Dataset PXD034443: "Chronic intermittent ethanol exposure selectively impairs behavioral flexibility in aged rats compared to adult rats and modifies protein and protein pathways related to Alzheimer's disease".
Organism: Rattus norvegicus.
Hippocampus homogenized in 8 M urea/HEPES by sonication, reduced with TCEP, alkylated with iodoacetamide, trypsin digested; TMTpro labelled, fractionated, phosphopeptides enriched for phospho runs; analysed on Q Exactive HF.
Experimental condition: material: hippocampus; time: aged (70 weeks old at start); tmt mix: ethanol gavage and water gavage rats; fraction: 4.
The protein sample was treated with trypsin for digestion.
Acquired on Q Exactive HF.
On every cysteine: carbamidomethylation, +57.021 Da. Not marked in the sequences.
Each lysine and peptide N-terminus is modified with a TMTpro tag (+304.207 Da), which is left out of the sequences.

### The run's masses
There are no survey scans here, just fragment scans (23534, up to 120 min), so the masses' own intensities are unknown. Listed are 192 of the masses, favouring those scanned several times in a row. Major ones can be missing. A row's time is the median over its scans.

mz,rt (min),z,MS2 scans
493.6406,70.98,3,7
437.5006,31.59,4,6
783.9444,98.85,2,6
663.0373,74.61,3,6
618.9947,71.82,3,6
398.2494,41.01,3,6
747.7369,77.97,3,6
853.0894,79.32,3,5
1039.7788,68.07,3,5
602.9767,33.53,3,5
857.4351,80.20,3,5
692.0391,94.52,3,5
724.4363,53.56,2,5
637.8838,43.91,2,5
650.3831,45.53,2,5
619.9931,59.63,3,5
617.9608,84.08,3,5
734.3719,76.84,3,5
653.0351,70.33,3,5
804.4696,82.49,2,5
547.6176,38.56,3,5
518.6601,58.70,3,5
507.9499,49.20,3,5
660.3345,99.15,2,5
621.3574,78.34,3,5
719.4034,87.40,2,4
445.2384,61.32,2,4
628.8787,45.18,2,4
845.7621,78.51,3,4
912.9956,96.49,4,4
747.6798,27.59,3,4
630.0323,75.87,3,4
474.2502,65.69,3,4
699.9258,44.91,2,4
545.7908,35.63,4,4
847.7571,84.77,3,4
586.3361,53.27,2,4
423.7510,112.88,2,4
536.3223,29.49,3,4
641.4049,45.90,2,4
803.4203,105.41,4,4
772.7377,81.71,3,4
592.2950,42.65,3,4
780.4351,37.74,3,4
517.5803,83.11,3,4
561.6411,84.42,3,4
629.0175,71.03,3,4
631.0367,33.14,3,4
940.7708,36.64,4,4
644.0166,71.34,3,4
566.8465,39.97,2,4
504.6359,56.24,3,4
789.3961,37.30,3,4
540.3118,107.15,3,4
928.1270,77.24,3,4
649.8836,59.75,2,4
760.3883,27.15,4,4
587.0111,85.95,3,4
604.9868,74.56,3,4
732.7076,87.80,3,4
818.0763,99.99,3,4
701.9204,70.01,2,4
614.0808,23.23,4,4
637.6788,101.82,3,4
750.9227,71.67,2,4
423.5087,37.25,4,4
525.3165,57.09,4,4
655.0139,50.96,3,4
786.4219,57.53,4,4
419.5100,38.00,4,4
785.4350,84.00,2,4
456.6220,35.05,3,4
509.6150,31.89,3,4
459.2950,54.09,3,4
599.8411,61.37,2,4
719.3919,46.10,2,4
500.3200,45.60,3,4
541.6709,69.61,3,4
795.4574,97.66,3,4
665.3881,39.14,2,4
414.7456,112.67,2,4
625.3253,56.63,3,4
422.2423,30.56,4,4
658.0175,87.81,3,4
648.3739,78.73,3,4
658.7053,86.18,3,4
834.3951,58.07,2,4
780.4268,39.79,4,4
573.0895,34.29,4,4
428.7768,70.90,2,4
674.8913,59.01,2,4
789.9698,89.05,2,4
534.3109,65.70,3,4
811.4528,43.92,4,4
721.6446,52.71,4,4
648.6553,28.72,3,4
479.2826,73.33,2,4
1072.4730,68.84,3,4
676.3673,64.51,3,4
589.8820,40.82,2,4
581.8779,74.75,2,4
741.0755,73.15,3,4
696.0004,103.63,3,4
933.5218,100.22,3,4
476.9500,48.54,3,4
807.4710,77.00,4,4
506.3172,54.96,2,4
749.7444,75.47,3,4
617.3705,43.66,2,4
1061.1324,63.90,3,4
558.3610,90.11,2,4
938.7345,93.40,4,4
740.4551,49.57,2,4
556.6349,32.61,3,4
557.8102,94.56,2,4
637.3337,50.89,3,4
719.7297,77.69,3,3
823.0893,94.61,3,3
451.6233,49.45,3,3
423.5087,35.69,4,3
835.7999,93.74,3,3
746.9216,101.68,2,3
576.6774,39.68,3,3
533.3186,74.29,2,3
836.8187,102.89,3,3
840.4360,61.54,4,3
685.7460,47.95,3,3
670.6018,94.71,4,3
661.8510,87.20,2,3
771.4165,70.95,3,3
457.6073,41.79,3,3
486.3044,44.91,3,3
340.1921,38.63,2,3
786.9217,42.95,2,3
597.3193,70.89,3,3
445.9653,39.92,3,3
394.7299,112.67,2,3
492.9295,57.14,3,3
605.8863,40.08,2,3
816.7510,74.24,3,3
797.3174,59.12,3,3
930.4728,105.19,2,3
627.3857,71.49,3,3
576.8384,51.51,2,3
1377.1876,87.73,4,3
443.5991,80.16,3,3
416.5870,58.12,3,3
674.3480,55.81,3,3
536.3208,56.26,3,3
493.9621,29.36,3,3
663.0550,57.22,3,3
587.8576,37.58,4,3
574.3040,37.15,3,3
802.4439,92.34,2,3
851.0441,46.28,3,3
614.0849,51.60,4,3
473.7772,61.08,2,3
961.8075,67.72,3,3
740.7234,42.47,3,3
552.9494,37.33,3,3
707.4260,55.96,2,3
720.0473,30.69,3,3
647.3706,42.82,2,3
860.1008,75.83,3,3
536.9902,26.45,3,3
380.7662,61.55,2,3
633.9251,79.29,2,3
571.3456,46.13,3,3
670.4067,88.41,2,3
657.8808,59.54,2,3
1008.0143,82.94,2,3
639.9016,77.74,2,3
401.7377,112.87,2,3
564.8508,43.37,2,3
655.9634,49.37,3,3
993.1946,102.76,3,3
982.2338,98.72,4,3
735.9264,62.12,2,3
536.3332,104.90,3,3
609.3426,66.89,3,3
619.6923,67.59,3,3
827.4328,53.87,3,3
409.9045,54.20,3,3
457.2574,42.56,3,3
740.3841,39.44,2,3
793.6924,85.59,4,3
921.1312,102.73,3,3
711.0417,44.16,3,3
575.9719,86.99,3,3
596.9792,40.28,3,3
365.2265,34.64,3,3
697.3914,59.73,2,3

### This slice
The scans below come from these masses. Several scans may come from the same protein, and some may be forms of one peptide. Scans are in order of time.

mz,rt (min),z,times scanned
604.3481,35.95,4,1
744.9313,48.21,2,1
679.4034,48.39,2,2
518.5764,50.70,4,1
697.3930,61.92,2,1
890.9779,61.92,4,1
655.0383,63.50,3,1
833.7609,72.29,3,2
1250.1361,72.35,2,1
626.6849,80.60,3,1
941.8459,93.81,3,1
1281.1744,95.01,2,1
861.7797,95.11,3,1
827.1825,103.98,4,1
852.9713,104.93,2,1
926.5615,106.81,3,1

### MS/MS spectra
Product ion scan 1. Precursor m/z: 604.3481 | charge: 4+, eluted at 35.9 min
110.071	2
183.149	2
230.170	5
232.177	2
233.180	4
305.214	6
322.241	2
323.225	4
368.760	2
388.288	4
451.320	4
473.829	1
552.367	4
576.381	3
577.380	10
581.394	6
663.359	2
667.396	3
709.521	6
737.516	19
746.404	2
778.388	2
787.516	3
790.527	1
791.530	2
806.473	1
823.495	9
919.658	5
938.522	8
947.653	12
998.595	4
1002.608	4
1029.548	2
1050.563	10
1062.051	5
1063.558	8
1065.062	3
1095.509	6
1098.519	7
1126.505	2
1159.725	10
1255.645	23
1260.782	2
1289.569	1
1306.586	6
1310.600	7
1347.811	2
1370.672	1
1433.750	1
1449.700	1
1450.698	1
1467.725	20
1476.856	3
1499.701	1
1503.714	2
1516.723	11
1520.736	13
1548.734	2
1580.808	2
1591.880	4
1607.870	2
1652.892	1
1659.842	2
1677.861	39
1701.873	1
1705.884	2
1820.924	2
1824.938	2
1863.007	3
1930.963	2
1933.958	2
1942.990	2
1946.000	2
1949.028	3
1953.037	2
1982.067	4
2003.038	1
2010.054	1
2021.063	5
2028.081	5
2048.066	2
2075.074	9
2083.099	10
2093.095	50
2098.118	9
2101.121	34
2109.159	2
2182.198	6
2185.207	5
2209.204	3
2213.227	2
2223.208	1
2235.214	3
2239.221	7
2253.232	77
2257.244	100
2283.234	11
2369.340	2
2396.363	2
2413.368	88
Peaks accounted for: 451.320 is y1 +K | 552.367 is y2 +T | 667.396 is y3 +D | 823.495 is y4 +R | 938.522 is y5 +D | 1255.645 is y8 +TSE | 1370.672 is y9 +D | 1467.725 is y10 +P | 1580.808 is y11 +L | 1677.861 is y12 +P | 737.516 is b1 +K | 947.653 is b3 +PL | 1159.725 is b5 +PD | 1260.782 is b6 +T | 1347.811 is b7 +S | 1476.856 is b8 +E | 1591.880 is b9 +D | 1863.007 is b11 +RD | 806.473 is y4-17 | 1450.698 is y10-17 | 1659.842 is y12-18 | 709.521 is a1 | 919.658 is a3 | 305.214 is intact tag
Call: KPLPDTSEDRDTK
Confidence: almost certain
From: Striatin (Strn, P70483)

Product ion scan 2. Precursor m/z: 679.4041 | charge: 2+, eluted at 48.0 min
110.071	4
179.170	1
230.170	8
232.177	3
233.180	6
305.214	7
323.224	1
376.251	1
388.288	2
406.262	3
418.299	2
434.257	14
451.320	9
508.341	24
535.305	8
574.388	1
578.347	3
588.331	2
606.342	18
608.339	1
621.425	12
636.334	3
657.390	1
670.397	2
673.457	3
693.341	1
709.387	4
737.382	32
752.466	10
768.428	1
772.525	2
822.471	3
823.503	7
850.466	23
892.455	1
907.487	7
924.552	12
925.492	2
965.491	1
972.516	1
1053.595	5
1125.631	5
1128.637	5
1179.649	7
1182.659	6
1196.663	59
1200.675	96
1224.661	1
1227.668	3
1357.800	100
Peaks accounted for: 451.320 is y1 +K | 508.341 is y2 +G | 621.425 is y3 +I | 752.466 is y4 +M | 823.503 is y5 +A | 924.552 is y6 +T | 434.257 is b1 +E | 535.305 is b2 +T | 606.342 is b3 +A | 737.382 is b4 +M | 850.466 is b5 +I | 907.487 is b6 +G | 588.331 is b3-18 | 406.262 is a1 | 578.347 is a3 | 709.387 is a4 | 822.471 is a5 | 670.397 is precursor-18^2+ | 1357.800 is precursor | 305.214 is intact tag
Call: ETAMIGK
Confidence: almost certain
From: Striatin (Strn, P70483)

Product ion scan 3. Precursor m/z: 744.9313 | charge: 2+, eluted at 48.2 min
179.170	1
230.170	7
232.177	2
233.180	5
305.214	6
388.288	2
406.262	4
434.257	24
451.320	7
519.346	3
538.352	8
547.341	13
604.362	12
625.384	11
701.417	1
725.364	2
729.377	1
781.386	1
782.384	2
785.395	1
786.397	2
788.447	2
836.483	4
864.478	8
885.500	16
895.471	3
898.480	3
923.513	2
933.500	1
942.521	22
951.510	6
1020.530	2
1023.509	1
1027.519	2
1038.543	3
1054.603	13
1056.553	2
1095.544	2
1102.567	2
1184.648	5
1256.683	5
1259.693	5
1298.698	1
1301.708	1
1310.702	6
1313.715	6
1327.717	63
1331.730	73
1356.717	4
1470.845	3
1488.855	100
Peaks accounted for: 451.320 is y1 +K | 538.352 is y2 +S | 625.384 is y3 +S | 788.447 is y4 +Y | 885.500 is y5 +P | 942.521 is y6 +G | 434.257 is b1 +E | 547.341 is b2 +L | 604.362 is b3 +G | 701.417 is b4 +P | 864.478 is b5 +Y | 951.510 is b6 +S | 1038.543 is b7 +S | 933.500 is b6-18 | 1020.530 is b7-18 | 406.262 is a1 | 519.346 is a2 | 836.483 is a5 | 923.513 is a6 | 1488.855 is precursor | 305.214 is intact tag
Call: ELGPYSSK
Confidence: almost certain
From: Calpain-2 catalytic subunit (Capn2, Q07009)

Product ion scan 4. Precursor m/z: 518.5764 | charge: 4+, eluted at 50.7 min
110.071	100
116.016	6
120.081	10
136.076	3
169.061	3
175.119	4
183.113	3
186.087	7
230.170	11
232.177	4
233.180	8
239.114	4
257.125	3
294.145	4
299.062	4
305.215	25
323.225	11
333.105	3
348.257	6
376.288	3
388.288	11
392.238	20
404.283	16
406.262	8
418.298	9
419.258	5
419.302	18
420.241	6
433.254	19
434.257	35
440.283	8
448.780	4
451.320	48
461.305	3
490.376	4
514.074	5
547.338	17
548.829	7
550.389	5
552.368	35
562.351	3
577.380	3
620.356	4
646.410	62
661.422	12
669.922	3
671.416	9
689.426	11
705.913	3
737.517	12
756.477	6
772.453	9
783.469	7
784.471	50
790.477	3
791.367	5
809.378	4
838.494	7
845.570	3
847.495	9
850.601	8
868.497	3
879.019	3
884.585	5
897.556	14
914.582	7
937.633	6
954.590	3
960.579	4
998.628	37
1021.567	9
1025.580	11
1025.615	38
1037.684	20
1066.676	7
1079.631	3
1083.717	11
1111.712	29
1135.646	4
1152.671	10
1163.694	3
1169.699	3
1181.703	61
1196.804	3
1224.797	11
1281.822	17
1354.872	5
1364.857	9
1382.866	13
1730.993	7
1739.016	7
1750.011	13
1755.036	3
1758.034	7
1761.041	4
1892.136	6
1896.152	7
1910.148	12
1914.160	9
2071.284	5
Peaks accounted for: 451.320 is y1 +K | 552.368 is y2 +T | 689.426 is y3 +H | 790.477 is y4 +T | 847.495 is y5 +G | 960.579 is y6 +L | 737.517 is b1 +K | 884.585 is b2 +F | 998.628 is b3 +N | 1111.712 is b4 +I | 1224.797 is b5 +L | 1281.822 is b6 +G | 1382.866 is b7 +T | 671.416 is y3-18 | 1169.699 is y8-18 | 1364.857 is b7-18 | 1083.717 is a4 | 1196.804 is a5 | 1354.872 is a7 | 514.074 is precursor-18^4+ | 2071.284 is precursor | 110.071 is Imm-H | 120.081 is Imm-F | 305.215 is intact tag
Call: KFNILGTHTK
Confidence: almost certain
From: Signal transducer and activator of transcription 1 (Stat1, A0A0G2JX93)

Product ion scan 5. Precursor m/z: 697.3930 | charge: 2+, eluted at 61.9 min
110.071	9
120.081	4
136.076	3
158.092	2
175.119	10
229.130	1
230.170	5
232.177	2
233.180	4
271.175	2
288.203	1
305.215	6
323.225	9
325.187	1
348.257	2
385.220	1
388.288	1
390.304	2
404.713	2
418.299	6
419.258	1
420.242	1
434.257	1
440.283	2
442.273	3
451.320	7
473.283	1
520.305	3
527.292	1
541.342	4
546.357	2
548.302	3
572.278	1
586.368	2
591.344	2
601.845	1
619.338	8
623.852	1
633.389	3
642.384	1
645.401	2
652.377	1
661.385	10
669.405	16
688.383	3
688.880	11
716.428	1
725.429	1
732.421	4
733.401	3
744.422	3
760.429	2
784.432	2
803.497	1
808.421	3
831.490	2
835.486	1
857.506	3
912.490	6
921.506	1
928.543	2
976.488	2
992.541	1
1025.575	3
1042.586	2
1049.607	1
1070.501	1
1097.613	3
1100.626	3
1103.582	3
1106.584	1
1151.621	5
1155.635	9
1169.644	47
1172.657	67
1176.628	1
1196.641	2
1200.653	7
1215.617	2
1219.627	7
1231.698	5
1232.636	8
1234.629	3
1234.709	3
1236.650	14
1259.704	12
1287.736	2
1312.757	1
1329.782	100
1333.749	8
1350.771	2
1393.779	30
Peaks accounted for: 175.119 is y1 +R | 288.203 is y2 +L | 473.283 is y4 +AN | 586.368 is y5 +L | 733.401 is y6 +M[Oxidation] | 976.488 is y8 +QD | 418.299 is b1 +L | 546.357 is b2 +Q | 661.385 is b3 +D | 808.421 is b4 +M[Oxidation] | 921.506 is b5 +L | 992.541 is b6 +A | 1106.584 is b7 +N | 158.092 is y1-17 | 271.175 is y2-17 | 385.220 is y3-17 | 669.405 is y6-64 | 784.432 is y7-64 | 912.490 is y8-64 | 744.422 is b4-64 | 857.506 is b5-64 | 928.543 is b6-64 | 1042.586 is b7-64 | 390.304 is a1 | 633.389 is a3 | 688.383 is precursor-18^2+ | 688.880 is precursor-17^2+ | 1393.779 is precursor | 305.215 is intact tag
Call: LQDM[Oxidation]LANLR
Confidence: highly likely
From: Striatin (Strn, P70483)

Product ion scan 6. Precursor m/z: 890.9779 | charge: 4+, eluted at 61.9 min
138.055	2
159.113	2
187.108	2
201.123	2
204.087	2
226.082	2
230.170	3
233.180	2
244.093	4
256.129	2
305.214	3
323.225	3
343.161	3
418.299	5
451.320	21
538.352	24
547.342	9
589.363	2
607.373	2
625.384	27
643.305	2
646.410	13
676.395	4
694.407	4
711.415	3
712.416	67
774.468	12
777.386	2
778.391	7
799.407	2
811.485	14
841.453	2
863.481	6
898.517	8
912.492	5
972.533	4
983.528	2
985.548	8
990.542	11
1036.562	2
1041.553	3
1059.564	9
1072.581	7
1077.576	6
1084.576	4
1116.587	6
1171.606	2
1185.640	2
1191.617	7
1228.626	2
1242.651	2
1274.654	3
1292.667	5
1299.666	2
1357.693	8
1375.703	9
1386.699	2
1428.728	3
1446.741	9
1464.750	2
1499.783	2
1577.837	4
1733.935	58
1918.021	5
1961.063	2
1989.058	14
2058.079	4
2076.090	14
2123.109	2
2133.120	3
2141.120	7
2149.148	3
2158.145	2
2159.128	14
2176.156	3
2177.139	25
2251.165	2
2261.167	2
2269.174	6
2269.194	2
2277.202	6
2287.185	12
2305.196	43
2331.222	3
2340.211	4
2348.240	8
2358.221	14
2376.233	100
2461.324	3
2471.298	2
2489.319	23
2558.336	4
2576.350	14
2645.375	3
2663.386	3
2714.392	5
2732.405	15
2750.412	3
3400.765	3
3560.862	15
Peaks accounted for: 451.320 is y1 +K | 538.352 is y2 +S | 625.384 is y3 +S | 712.416 is y4 +S | 811.485 is y5 +V | 898.517 is y6 +S | 985.548 is y7 +S | 1072.581 is y8 +S | 1185.640 is y21^2+ | 418.299 is b1 +I | 547.342 is b2 +E | 646.410 is b3 +V | 774.468 is b4 +Q | 990.542 is b6 +DT | 1077.576 is b7 +S | 1191.617 is b9 +GG | 1292.667 is b10 +T | 1464.750 is b12 +TA | 1577.837 is b13 +L | 1733.935 is b14 +R | 1918.021 is b16 +PS | 1989.058 is b17 +A | 2076.090 is b18 +S | 2177.139 is b19 +T | 2305.196 is b20 +Q | 2376.233 is b21 +A | 2489.319 is b22 +L | 2576.350 is b23 +S | 2663.386 is b24 +S | 2750.412 is b25 +S | 1375.703 is b25^2+ | 607.373 is y3-18 | 694.407 is y4-18 | 983.528 is y17-18^2+ | 972.533 is b6-18 | 1059.564 is b7-18 | 1116.587 is b8-18 | 1274.654 is b10-18 | 1446.741 is b12-18 | 2058.079 is b18-18 | 2159.128 is b19-18 | 2287.185 is b20-18 | 2358.221 is b21-18 | 2471.298 is b22-18 | 2558.336 is b23-18 | 2645.375 is b24-18 | 2732.405 is b25-18 | 1961.063 is a17 | 2149.148 is a19 | 2277.202 is a20 | 2348.240 is a21 | 2461.324 is a22 | 159.113 is int SV-28 | 187.108 is int SV | 201.123 is int LS | 244.093 is int QD | 256.129 is int PSA | 343.161 is int VQD | 305.214 is intact tag
Call: IEVQDTSGGTTALRPSASTQALSSSVSSSK
Confidence: almost certain
From: DNA damage-binding protein 1 (Ddb1, Q9ESW0)

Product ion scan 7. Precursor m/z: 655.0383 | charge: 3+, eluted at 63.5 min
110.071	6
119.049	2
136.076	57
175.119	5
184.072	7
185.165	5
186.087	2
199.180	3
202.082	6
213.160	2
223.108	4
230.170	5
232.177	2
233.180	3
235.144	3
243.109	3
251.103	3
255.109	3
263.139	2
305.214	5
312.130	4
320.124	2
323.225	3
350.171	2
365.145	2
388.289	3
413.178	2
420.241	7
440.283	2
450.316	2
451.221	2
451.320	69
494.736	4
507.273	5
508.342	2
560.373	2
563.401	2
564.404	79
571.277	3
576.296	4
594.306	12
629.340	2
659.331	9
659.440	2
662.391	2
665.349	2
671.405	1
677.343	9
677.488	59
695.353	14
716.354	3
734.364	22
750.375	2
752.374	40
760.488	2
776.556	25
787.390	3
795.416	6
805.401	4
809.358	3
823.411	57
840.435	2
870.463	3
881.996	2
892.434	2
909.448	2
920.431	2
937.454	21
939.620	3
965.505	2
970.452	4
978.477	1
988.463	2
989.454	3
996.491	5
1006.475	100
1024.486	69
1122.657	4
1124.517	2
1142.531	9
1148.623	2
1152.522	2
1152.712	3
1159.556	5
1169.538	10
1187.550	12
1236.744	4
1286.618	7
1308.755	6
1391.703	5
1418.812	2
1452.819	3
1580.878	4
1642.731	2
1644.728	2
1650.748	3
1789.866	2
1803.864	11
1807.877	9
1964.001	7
Peaks accounted for: 451.320 is y1 +K | 564.404 is y2 +I | 677.488 is y3 +I | 776.556 is y4 +V | 939.620 is y5 +Y | 420.241 is b1 +D | 507.273 is b2 +S | 594.306 is b3 +S | 695.353 is b4 +T | 752.374 is b5 +G | 823.411 is b6 +A | 937.454 is b7 +N | 1024.486 is b8 +S | 1187.550 is b9 +Y | 1286.618 is b10 +V | 576.296 is b3-18 | 677.343 is b4-18 | 734.364 is b5-18 | 805.401 is b6-18 | 920.431 is b7-17 | 1006.475 is b8-18 | 1169.538 is b9-18 | 795.416 is a6 | 996.491 is a8 | 1159.556 is a9 | 184.072 is int NS-18 | 185.165 is int VI-28 | 186.087 is int AN | 202.082 is int NS | 213.160 is int VI | 223.108 is int SY-28 | 235.144 is int YV-28 | 243.109 is int GAN | 251.103 is int SY | 263.139 is int YV | 350.171 is int SYV | 365.145 is int NSY | 136.076 is Imm-Y | 305.214 is intact tag
Call: DSSTGANSYVIIK
Confidence: almost certain
From: Calpain-5 (Capn5, Q8R4C0)

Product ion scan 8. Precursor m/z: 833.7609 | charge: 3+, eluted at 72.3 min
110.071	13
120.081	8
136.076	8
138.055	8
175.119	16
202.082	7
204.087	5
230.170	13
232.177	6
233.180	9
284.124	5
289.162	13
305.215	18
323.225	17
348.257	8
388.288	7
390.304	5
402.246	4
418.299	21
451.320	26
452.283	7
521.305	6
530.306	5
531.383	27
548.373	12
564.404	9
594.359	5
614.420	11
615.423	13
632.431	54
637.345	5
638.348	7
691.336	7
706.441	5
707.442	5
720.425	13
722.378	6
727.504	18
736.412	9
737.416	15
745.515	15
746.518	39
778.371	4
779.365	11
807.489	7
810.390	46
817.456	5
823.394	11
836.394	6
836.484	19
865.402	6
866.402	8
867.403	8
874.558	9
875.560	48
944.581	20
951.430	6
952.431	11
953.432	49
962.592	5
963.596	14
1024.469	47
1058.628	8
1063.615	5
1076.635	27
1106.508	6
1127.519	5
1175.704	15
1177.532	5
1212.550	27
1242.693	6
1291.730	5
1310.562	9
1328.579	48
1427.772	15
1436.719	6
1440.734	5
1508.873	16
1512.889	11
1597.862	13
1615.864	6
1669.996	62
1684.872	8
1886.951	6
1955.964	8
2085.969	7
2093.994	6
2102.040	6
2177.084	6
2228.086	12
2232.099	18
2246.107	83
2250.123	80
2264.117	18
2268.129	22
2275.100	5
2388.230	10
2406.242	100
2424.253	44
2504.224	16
Peaks accounted for: 175.119 is y1 +R | 289.162 is y2 +N | 402.246 is y3 +I | 530.306 is y4 +Q | 951.430 is y8 | 418.299 is b1 +I | 531.383 is b2 +L | 632.431 is b3 +T | 745.515 is b4 +L | 874.558 is b5 +E | 614.420 is b3-18 | 727.504 is b4-18 | 390.304 is a1 | 305.215 is intact tag
Call: ILTLESNVDSTASSSCQINR
Confidence: highly likely
From: Striatin (Strn, P70483)

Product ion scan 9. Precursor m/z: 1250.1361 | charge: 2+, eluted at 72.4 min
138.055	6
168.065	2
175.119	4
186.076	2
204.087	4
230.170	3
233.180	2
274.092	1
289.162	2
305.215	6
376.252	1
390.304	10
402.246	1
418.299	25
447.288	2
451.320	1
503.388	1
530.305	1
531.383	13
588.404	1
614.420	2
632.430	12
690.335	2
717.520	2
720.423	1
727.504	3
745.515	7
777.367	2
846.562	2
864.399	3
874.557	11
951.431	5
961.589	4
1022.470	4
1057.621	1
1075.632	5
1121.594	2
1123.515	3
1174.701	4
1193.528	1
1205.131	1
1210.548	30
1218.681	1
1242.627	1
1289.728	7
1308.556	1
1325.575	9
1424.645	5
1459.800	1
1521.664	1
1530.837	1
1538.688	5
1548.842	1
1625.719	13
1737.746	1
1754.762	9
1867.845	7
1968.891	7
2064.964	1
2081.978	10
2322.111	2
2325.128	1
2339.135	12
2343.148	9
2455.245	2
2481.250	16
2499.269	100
Same neutral mass as scan 8, in a different charge state and at about the same time. Shared peaks include that scan's b3, b4, b5, y1, y2, y3, y4 and y8.
Peaks accounted for: 175.119 is y1 +R | 289.162 is y2 +N | 402.246 is y3 +I | 530.305 is y4 +Q | 690.335 is y5 +C | 777.367 is y6 +S | 864.399 is y7 +S | 951.431 is y8 +S | 1022.470 is y9 +A | 1123.515 is y10 +T | 1210.548 is y11 +S | 1325.575 is y12 +D | 1424.645 is y13 +V | 1538.688 is y14 +N | 1625.719 is y15 +S | 1754.762 is y16 +E | 1867.845 is y17 +L | 1968.891 is y18 +T | 2081.978 is y19 +L | 418.299 is b1 +I | 531.383 is b2 +L | 632.430 is b3 +T | 745.515 is b4 +L | 874.557 is b5 +E | 961.589 is b6 +S | 1075.632 is b7 +N | 1174.701 is b8 +V | 1289.728 is b9 +D | 1548.842 is b12 +STA | 1193.528 is y11-17 | 1308.556 is y12-17 | 1521.664 is y14-17 | 1737.746 is y16-17 | 2064.964 is y19-17 | 614.420 is b3-18 | 727.504 is b4-18 | 1057.621 is b7-18 | 1459.800 is b11-18 | 1530.837 is b12-18 | 390.304 is a1 | 503.388 is a2 | 717.520 is a4 | 846.562 is a5 | 2499.269 is precursor | 305.215 is intact tag
Call: ILTLESNVDSTASSSCQINR
Confidence: almost certain
From: Striatin (Strn, P70483)

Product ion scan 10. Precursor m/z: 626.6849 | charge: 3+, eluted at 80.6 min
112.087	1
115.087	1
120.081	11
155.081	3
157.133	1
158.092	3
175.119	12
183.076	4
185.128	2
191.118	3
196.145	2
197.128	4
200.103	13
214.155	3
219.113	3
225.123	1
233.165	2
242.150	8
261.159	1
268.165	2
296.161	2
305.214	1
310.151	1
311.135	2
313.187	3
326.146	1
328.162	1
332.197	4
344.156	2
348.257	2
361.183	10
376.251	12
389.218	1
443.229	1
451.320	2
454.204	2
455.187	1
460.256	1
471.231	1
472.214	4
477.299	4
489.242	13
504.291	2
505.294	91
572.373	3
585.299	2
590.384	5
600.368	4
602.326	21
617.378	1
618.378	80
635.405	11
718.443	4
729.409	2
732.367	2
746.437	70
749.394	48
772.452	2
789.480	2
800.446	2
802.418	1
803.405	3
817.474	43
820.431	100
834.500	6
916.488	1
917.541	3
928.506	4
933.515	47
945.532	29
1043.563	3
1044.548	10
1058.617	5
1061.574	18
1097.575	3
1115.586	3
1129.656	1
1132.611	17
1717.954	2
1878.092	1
Peaks accounted for: 175.119 is y1 +R | 361.183 is y3 +GE | 489.242 is y4 +Q | 602.326 is y5 +L | 749.394 is y6 +F | 820.431 is y7 +A | 933.515 is y8 +I | 1061.574 is y9 +Q | 1132.611 is y10 +A | 376.251 is b1 +A | 505.294 is b2 +E | 618.378 is b3 +L | 746.437 is b4 +Q | 817.474 is b5 +A | 945.532 is b6 +Q | 1058.617 is b7 +I | 1129.656 is b8 +A | 158.092 is y1-17 | 344.156 is y3-17 | 471.231 is y4-18 | 472.214 is y4-17 | 585.299 is y5-17 | 732.367 is y6-17 | 802.418 is y7-18 | 803.405 is y7-17 | 916.488 is y8-17 | 1043.563 is y9-18 | 1044.548 is y9-17 | 1115.586 is y10-17 | 600.368 is b3-18 | 729.409 is b4-17 | 800.446 is b5-17 | 928.506 is b6-17 | 348.257 is a1 | 477.299 is a2 | 590.384 is a3 | 718.443 is a4 | 789.480 is a5 | 917.541 is a6 | 157.133 is int IA-28 | 185.128 is int IA | 191.118 is int AF-28 | 200.103 is int QA | 214.155 is int LQ-28 | 219.113 is int AF | 233.165 is int FL-28 | 242.150 is int LQ | 261.159 is int FL | 313.187 is int LQA | 328.162 is int QAQ | 332.197 is int IAF | 389.218 is int FLQ | 460.256 is int QIAF | 112.087 is Imm-R-17 | 120.081 is Imm-F | 305.214 is intact tag
Call: AELQAQIAFLQGER
Confidence: almost certain
From: Striatin (Strn, P70483)

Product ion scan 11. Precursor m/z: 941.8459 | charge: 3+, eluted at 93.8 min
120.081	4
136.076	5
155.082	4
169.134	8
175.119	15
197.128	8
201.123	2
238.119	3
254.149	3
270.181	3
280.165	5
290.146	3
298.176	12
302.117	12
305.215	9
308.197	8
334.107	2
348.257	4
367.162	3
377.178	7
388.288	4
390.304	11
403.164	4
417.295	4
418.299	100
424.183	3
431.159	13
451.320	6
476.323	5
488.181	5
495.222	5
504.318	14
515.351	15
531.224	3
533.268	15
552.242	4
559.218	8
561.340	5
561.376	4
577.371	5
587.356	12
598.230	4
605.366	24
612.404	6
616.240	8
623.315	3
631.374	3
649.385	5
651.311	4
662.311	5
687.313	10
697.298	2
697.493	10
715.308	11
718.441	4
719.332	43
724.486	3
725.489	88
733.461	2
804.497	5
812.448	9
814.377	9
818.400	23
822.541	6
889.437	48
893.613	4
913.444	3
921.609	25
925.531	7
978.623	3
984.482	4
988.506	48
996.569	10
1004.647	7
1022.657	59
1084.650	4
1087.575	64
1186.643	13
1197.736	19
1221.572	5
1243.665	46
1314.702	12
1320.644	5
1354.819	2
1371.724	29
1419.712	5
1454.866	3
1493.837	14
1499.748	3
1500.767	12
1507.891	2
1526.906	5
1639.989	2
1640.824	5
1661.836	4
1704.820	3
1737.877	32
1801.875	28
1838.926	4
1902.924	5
Peaks accounted for: 175.119 is y1 +R | 290.146 is y2 +D | 377.178 is y3 +S | 533.268 is y5 +GV | 662.311 is y6 +E | 719.332 is y7 +G | 818.400 is y8 +V | 889.437 is y9 +A | 988.506 is y10 +V | 1087.575 is y11 +V | 1186.643 is y12 +V | 1243.665 is y13 +G | 1314.702 is y14 +A | 1371.724 is y15 +G | 1500.767 is y16 +E | 1704.820 is y18 +GM[Oxidation] | 1801.875 is y19 +P | 1902.924 is y20 +T | 418.299 is b1 +L | 515.351 is b2 +P | 612.404 is b3 +P | 725.489 is b4 +L | 822.541 is b5 +P | 921.609 is b6 +V | 1022.657 is b7 +T | 1640.824 is y18-64 | 1737.877 is y19-64 | 1838.926 is y20-64 | 1004.647 is b7-18 | 390.304 is a1 | 697.493 is a4 | 893.613 is a6 | 155.082 is int PG | 169.134 is int PV-28 | 197.128 is int PV | 201.123 is int VT | 270.181 is int VVA | 280.165 is int PVT-18 | 298.176 is int PVT | 302.117 is int PGM[Oxidation] | 308.197 is int PPL | 334.107 is int GM[Oxidation]E | 403.164 is int TPGM[Oxidation] | 431.159 is int PGM[Oxidation]E | 488.181 is int PGM[Oxidation]EG | 504.318 is int PPLPV | 559.218 is int PGM[Oxidation]EGA | 605.366 is int PPLPVT | 305.215 is intact tag
Call: LPPLPVTPGM[Oxidation]EGAGVVVAVGEGVSDR
Confidence: almost certain
From: Synaptic vesicle membrane protein VAT-1 homolog (Vat1, Q3MIE4)

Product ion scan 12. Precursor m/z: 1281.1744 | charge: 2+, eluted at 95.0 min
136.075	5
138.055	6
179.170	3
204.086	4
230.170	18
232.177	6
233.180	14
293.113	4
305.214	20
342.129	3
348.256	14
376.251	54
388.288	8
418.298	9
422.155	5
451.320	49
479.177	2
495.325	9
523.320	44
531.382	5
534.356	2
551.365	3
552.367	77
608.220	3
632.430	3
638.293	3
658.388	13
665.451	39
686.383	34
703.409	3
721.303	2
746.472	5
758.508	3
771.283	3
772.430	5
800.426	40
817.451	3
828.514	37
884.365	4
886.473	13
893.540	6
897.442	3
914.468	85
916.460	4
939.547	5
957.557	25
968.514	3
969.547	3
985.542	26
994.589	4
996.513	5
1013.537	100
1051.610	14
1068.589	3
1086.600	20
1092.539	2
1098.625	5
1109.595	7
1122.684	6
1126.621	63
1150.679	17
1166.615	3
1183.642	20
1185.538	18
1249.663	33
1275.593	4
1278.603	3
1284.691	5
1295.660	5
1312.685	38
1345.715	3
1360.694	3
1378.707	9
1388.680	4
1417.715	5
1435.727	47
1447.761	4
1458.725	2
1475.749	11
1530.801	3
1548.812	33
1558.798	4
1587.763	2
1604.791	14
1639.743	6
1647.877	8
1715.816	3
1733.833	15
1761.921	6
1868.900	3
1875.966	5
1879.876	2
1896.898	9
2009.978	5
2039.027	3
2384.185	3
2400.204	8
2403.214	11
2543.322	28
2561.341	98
Peaks accounted for: 451.320 is y1 +K | 552.367 is y2 +T | 665.451 is y3 +I | 828.514 is y4 +Y | 957.557 is y5 +E | 1086.600 is y6 +E | 1249.663 is y7 +Y | 1378.707 is y8 +E | 1435.727 is y9 +G | 1548.812 is y10 +L | 1647.877 is y11 +V | 1761.921 is y12 +N | 1875.966 is y13 +N | 2039.027 is y14 +Y | 376.251 is b1 +A | 523.320 is b2 +F | 686.383 is b3 +Y | 800.426 is b4 +N | 914.468 is b5 +N | 1013.537 is b6 +V | 1126.621 is b7 +L | 1183.642 is b8 +G | 1312.685 is b9 +E | 1475.749 is b10 +Y | 1604.791 is b11 +E | 1733.833 is b12 +E | 1896.898 is b13 +Y | 2009.978 is b14 +I | 534.356 is y2-18 | 939.547 is y5-18 | 1068.589 is y6-18 | 1360.694 is y8-18 | 1417.715 is y9-18 | 1530.801 is y10-18 | 897.442 is b5-17 | 996.513 is b6-17 | 1109.595 is b7-17 | 1166.615 is b8-17 | 1295.660 is b9-17 | 1458.725 is b10-17 | 1587.763 is b11-17 | 1715.816 is b12-18 | 1879.876 is b13-17 | 348.256 is a1 | 495.325 is a2 | 658.388 is a3 | 772.430 is a4 | 886.473 is a5 | 985.542 is a6 | 1098.625 is a7 | 1284.691 is a9 | 1447.761 is a10 | 1868.900 is a13 | 2561.341 is precursor | 293.113 is int EY | 422.155 is int EYE | 479.177 is int GEYE | 136.075 is Imm-Y | 305.214 is intact tag
Call: AFYNNVLGEYEEYITK
Confidence: almost certain
From: Ornithine aminotransferase, mitochondrial (Oat, P04182)

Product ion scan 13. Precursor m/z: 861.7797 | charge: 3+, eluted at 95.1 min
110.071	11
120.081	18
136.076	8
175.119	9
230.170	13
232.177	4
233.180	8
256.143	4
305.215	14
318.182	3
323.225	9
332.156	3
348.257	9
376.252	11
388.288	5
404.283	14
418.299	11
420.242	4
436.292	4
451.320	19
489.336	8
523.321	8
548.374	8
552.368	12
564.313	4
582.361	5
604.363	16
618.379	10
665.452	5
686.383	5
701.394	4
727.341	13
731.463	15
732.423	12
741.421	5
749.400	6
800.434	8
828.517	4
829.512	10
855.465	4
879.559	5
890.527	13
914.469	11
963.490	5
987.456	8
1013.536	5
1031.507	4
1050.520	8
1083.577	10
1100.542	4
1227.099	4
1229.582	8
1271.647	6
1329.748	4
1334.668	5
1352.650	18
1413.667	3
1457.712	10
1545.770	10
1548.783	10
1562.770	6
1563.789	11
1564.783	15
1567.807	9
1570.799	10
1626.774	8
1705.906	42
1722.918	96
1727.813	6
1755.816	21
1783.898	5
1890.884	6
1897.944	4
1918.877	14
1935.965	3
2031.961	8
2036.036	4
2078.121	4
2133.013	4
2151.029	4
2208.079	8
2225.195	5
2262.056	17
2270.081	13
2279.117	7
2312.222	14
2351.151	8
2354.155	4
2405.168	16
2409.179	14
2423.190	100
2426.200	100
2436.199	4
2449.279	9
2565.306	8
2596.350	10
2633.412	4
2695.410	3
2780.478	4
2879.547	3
Against scan 12, the neutral mass is about 21.98 Da heavier. Recurring here: that scan's b3, b4, b5, b6, y1, y2, y3 and y4. Shifted by that mass: scan 12's b9 to 1334.668, b11 to 1626.774, b12 to 1755.816, b13 to 1918.877, b14 to 2031.961.
Peaks accounted for: 451.320 is y1 +K | 552.368 is y2 +T | 665.452 is y3 +I | 828.517 is y4 +Y | 1457.712 is y9 | 1570.799 is y10 +L | 1783.898 is y12 +NV | 1897.944 is y13 +N | 2208.079 is y15 +FY | 376.252 is b1 +A | 523.321 is b2 +F | 686.383 is b3 +Y | 800.434 is b4 +N | 914.469 is b5 +N | 1013.536 is b6 +V | 1334.668 is b9 +LGE[Cation:Na] | 1626.774 is b11 +YE | 1755.816 is b12 +E | 1918.877 is b13 +Y | 2031.961 is b14 +I | 2133.013 is b15 +T | 348.257 is a1 | 1727.813 is a12 | 1890.884 is a13 | 120.081 is Imm-F | 136.076 is Imm-Y | 305.215 is intact tag
Call: AFYNNVLGEYEEYITK plus a sodium ion in place of a proton (+21.982 Da), site not determined
Confidence: highly likely
From: Ornithine aminotransferase, mitochondrial (Oat, P04182)

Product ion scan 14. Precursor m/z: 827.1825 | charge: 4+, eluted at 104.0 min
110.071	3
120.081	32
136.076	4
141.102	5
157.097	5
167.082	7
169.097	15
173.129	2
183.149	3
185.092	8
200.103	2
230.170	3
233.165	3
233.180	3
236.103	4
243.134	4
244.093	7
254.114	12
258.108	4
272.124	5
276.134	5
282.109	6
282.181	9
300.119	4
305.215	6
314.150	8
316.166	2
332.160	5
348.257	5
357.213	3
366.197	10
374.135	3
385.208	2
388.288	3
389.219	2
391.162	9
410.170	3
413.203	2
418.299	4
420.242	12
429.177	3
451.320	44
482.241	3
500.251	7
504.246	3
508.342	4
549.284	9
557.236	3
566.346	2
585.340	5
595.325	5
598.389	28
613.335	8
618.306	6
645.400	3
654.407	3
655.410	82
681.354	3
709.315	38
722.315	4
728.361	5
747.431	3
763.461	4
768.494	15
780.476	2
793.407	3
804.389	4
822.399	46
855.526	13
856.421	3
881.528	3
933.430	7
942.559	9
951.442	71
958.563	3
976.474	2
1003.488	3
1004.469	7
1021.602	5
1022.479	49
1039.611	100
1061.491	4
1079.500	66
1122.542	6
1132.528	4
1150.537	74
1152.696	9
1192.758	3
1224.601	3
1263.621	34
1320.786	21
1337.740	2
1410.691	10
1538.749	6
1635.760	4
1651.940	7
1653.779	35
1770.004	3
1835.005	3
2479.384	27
Peaks accounted for: 451.320 is y1 +K | 598.389 is y2 +F | 655.410 is y3 +G | 768.494 is y4 +L | 855.526 is y5 +S | 942.559 is y6 +S | 1039.611 is y7 +P | 1152.696 is y8 +L | 1320.786 is y10 +PA | 1651.940 is y13 +PSF | 420.242 is b1 +N[Deamidated] | 549.284 is b2 +E | 709.315 is b3 +C | 822.399 is b4 +L | 951.442 is b5 +E | 1022.479 is b6 +A | 1079.500 is b7 +G | 1150.537 is b8 +A | 1263.621 is b9 +L | 1410.691 is b10 +F | 1538.749 is b11 +Q | 1653.779 is b12 +D | 1021.602 is y7-18 | 804.389 is b4-18 | 933.430 is b5-18 | 1004.469 is b6-18 | 1061.491 is b7-18 | 1132.528 is b8-18 | 1635.760 is b12-18 | 1122.542 is a8 | 141.102 is int PA-28 | 157.097 is int PS-28 | 167.082 is int PS-18 | 169.097 is int PA | 185.092 is int PS | 200.103 is int AGA | 243.134 is int LE | 244.093 is int QD | 254.114 is int PSS-18 | 258.108 is int EAG | 272.124 is int PSS | 276.134 is int FQ | 282.109 is int DPS-18 | 282.181 is int PAL | 300.119 is int DPS | 314.150 is int PSF-18 | 316.166 is int FPA | 332.160 is int PSF | 385.208 is int LPSS | 389.219 is int LFQ | 391.162 is int FQD | 500.251 is int PSFPA | 504.246 is int LFQD | 613.335 is int PSFPAL | 120.081 is Imm-F | 305.215 is intact tag
Call: N[Deamidated]ECLEAGALFQDPSFPALPSSLGFK via the M+1 peak
Confidence: highly likely
From: Calpain-2 catalytic subunit (Capn2, Q07009)

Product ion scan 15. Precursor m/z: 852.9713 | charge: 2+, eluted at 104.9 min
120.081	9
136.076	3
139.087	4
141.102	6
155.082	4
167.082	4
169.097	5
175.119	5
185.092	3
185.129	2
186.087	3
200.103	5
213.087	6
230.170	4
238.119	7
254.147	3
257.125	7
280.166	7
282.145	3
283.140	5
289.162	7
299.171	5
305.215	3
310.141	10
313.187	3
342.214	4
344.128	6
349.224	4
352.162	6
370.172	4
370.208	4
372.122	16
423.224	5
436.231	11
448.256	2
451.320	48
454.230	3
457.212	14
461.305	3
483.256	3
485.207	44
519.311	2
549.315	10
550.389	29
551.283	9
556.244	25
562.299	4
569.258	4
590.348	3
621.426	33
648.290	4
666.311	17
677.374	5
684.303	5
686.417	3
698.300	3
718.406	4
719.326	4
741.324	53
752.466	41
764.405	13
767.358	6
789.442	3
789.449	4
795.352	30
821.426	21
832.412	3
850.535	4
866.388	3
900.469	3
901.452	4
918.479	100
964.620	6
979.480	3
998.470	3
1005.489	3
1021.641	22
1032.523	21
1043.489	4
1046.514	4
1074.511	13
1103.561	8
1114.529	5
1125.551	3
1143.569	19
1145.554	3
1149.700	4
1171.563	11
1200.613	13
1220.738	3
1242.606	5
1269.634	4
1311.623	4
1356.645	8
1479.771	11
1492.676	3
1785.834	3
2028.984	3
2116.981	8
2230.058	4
Peaks accounted for: 175.119 is y1 +R | 289.162 is y3 +GG | 436.231 is y4 +F | 549.315 is y5 +L | 677.374 is y6 +Q | 764.405 is y7 +S | 821.426 is y8 +G | 918.479 is y9 +P | 1032.523 is y10 +N | 1103.561 is y11 +A | 1200.613 is y12 +P | 900.469 is y9-18 | 901.452 is y9-17 | 1269.634 is y13-18 | 283.140 is int PAN | 370.172 is int SPAN | 483.256 is int PGSQL | 120.081 is Imm-F | 305.215 is intact tag
Call: LSPANPGSQLFGGR
Confidence: almost certain
From: Reticulon-1 (Rtn1, Q64548)

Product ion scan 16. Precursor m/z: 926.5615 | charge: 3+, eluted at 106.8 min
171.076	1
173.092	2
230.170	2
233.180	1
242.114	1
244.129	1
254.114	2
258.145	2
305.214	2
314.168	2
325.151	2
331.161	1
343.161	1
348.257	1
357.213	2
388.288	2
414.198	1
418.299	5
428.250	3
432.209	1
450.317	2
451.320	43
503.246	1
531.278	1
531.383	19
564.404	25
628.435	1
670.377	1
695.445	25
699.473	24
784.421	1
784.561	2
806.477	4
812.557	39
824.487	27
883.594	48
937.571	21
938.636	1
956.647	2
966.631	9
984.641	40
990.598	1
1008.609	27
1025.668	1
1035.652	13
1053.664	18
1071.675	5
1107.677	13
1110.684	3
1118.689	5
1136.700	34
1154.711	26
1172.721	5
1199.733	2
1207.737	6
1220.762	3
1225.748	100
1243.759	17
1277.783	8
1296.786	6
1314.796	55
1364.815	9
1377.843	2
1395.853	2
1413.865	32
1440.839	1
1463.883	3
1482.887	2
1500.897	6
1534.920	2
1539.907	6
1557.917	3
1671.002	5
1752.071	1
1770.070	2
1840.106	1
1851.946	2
Peaks accounted for: 451.320 is y1 +K | 564.404 is y2 +I | 695.445 is y3 +M | 824.487 is y4 +E | 937.571 is y5 +L | 1008.609 is y6 +A | 1107.677 is y7 +V | 1220.762 is y8 +L | 1277.783 is y9 +G | 1364.815 is y10 +S | 1463.883 is y11 +V | 1534.920 is y12 +A | 418.299 is b1 +I | 531.383 is b2 +I | 628.435 is b3 +P | 699.473 is b4 +A | 812.557 is b5 +I | 883.594 is b6 +A | 984.641 is b7 +T | 1071.675 is b8 +S | 1172.721 is b9 +T | 1243.759 is b10 +A | 1314.796 is b11 +A | 1413.865 is b12 +V | 1500.897 is b13 +S | 1557.917 is b14 +G | 1671.002 is b15 +L | 1770.070 is b16 +V | 806.477 is y4-18 | 990.598 is y6-18 | 966.631 is b7-18 | 1053.664 is b8-18 | 1154.711 is b9-18 | 1225.748 is b10-18 | 1296.786 is b11-18 | 1395.853 is b12-18 | 1482.887 is b13-18 | 1539.907 is b14-18 | 1752.071 is b16-18 | 784.561 is a5 | 956.647 is a7 | 173.092 is int AT | 244.129 is int TAA | 258.145 is int AVS | 331.161 is int STAA | 357.213 is int AIAT | 305.214 is intact tag
Call: IIPAIATSTAAVSGLVALEMIK
Confidence: almost certain
From: Ubiquitin-like modifier activating enzyme 6 (Uba6, A0ABK0LTY5)

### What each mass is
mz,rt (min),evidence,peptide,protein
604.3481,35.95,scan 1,KPLPDTSEDRDTK,Strn
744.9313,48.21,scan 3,ELGPYSSK,Capn2
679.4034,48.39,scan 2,ETAMIGK,Strn
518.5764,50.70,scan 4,KFNILGTHTK,Stat1
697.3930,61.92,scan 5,LQDM[Oxidation]LANLR,Strn
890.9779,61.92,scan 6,IEVQDTSGGTTALRPSASTQALSSSVSSSK,Ddb1
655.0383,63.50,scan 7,DSSTGANSYVIIK,Capn5
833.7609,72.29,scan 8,ILTLESNVDSTASSSCQINR,Strn
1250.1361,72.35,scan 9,ILTLESNVDSTASSSCQINR,Strn
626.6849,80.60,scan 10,AELQAQIAFLQGER,Strn
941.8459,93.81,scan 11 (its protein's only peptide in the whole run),LPPLPVTPGM[Oxidation]EGAGVVVAVGEGVSDR,Vat1 (rests on one peptide)
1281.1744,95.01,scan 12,AFYNNVLGEYEEYITK,Oat
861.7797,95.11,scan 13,AFYNNVLGEYEEYITK with a sodium ion in place of a proton (+21.982 Da); the site is not settled,Oat
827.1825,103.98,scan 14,N[Deamidated]ECLEAGALFQDPSFPALPSSLGFK via the M+1 peak,Capn2
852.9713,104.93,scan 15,LSPANPGSQLFGGR,Rtn1
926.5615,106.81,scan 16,IIPAIATSTAAVSGLVALEMIK,Uba6

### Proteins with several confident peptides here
- Scans 1, 2, 5, 8, 9 and 10: 5 peptides of Striatin (Strn, P70483). These scans cover residues 75-88, 215-221, 270-282, 354-362 and 650-669 of its 780 residues.
- Scans 3 and 14: 2 peptides of Calpain-2 catalytic subunit (Capn2, Q07009). These scans cover residues 37-69 of its 700 residues.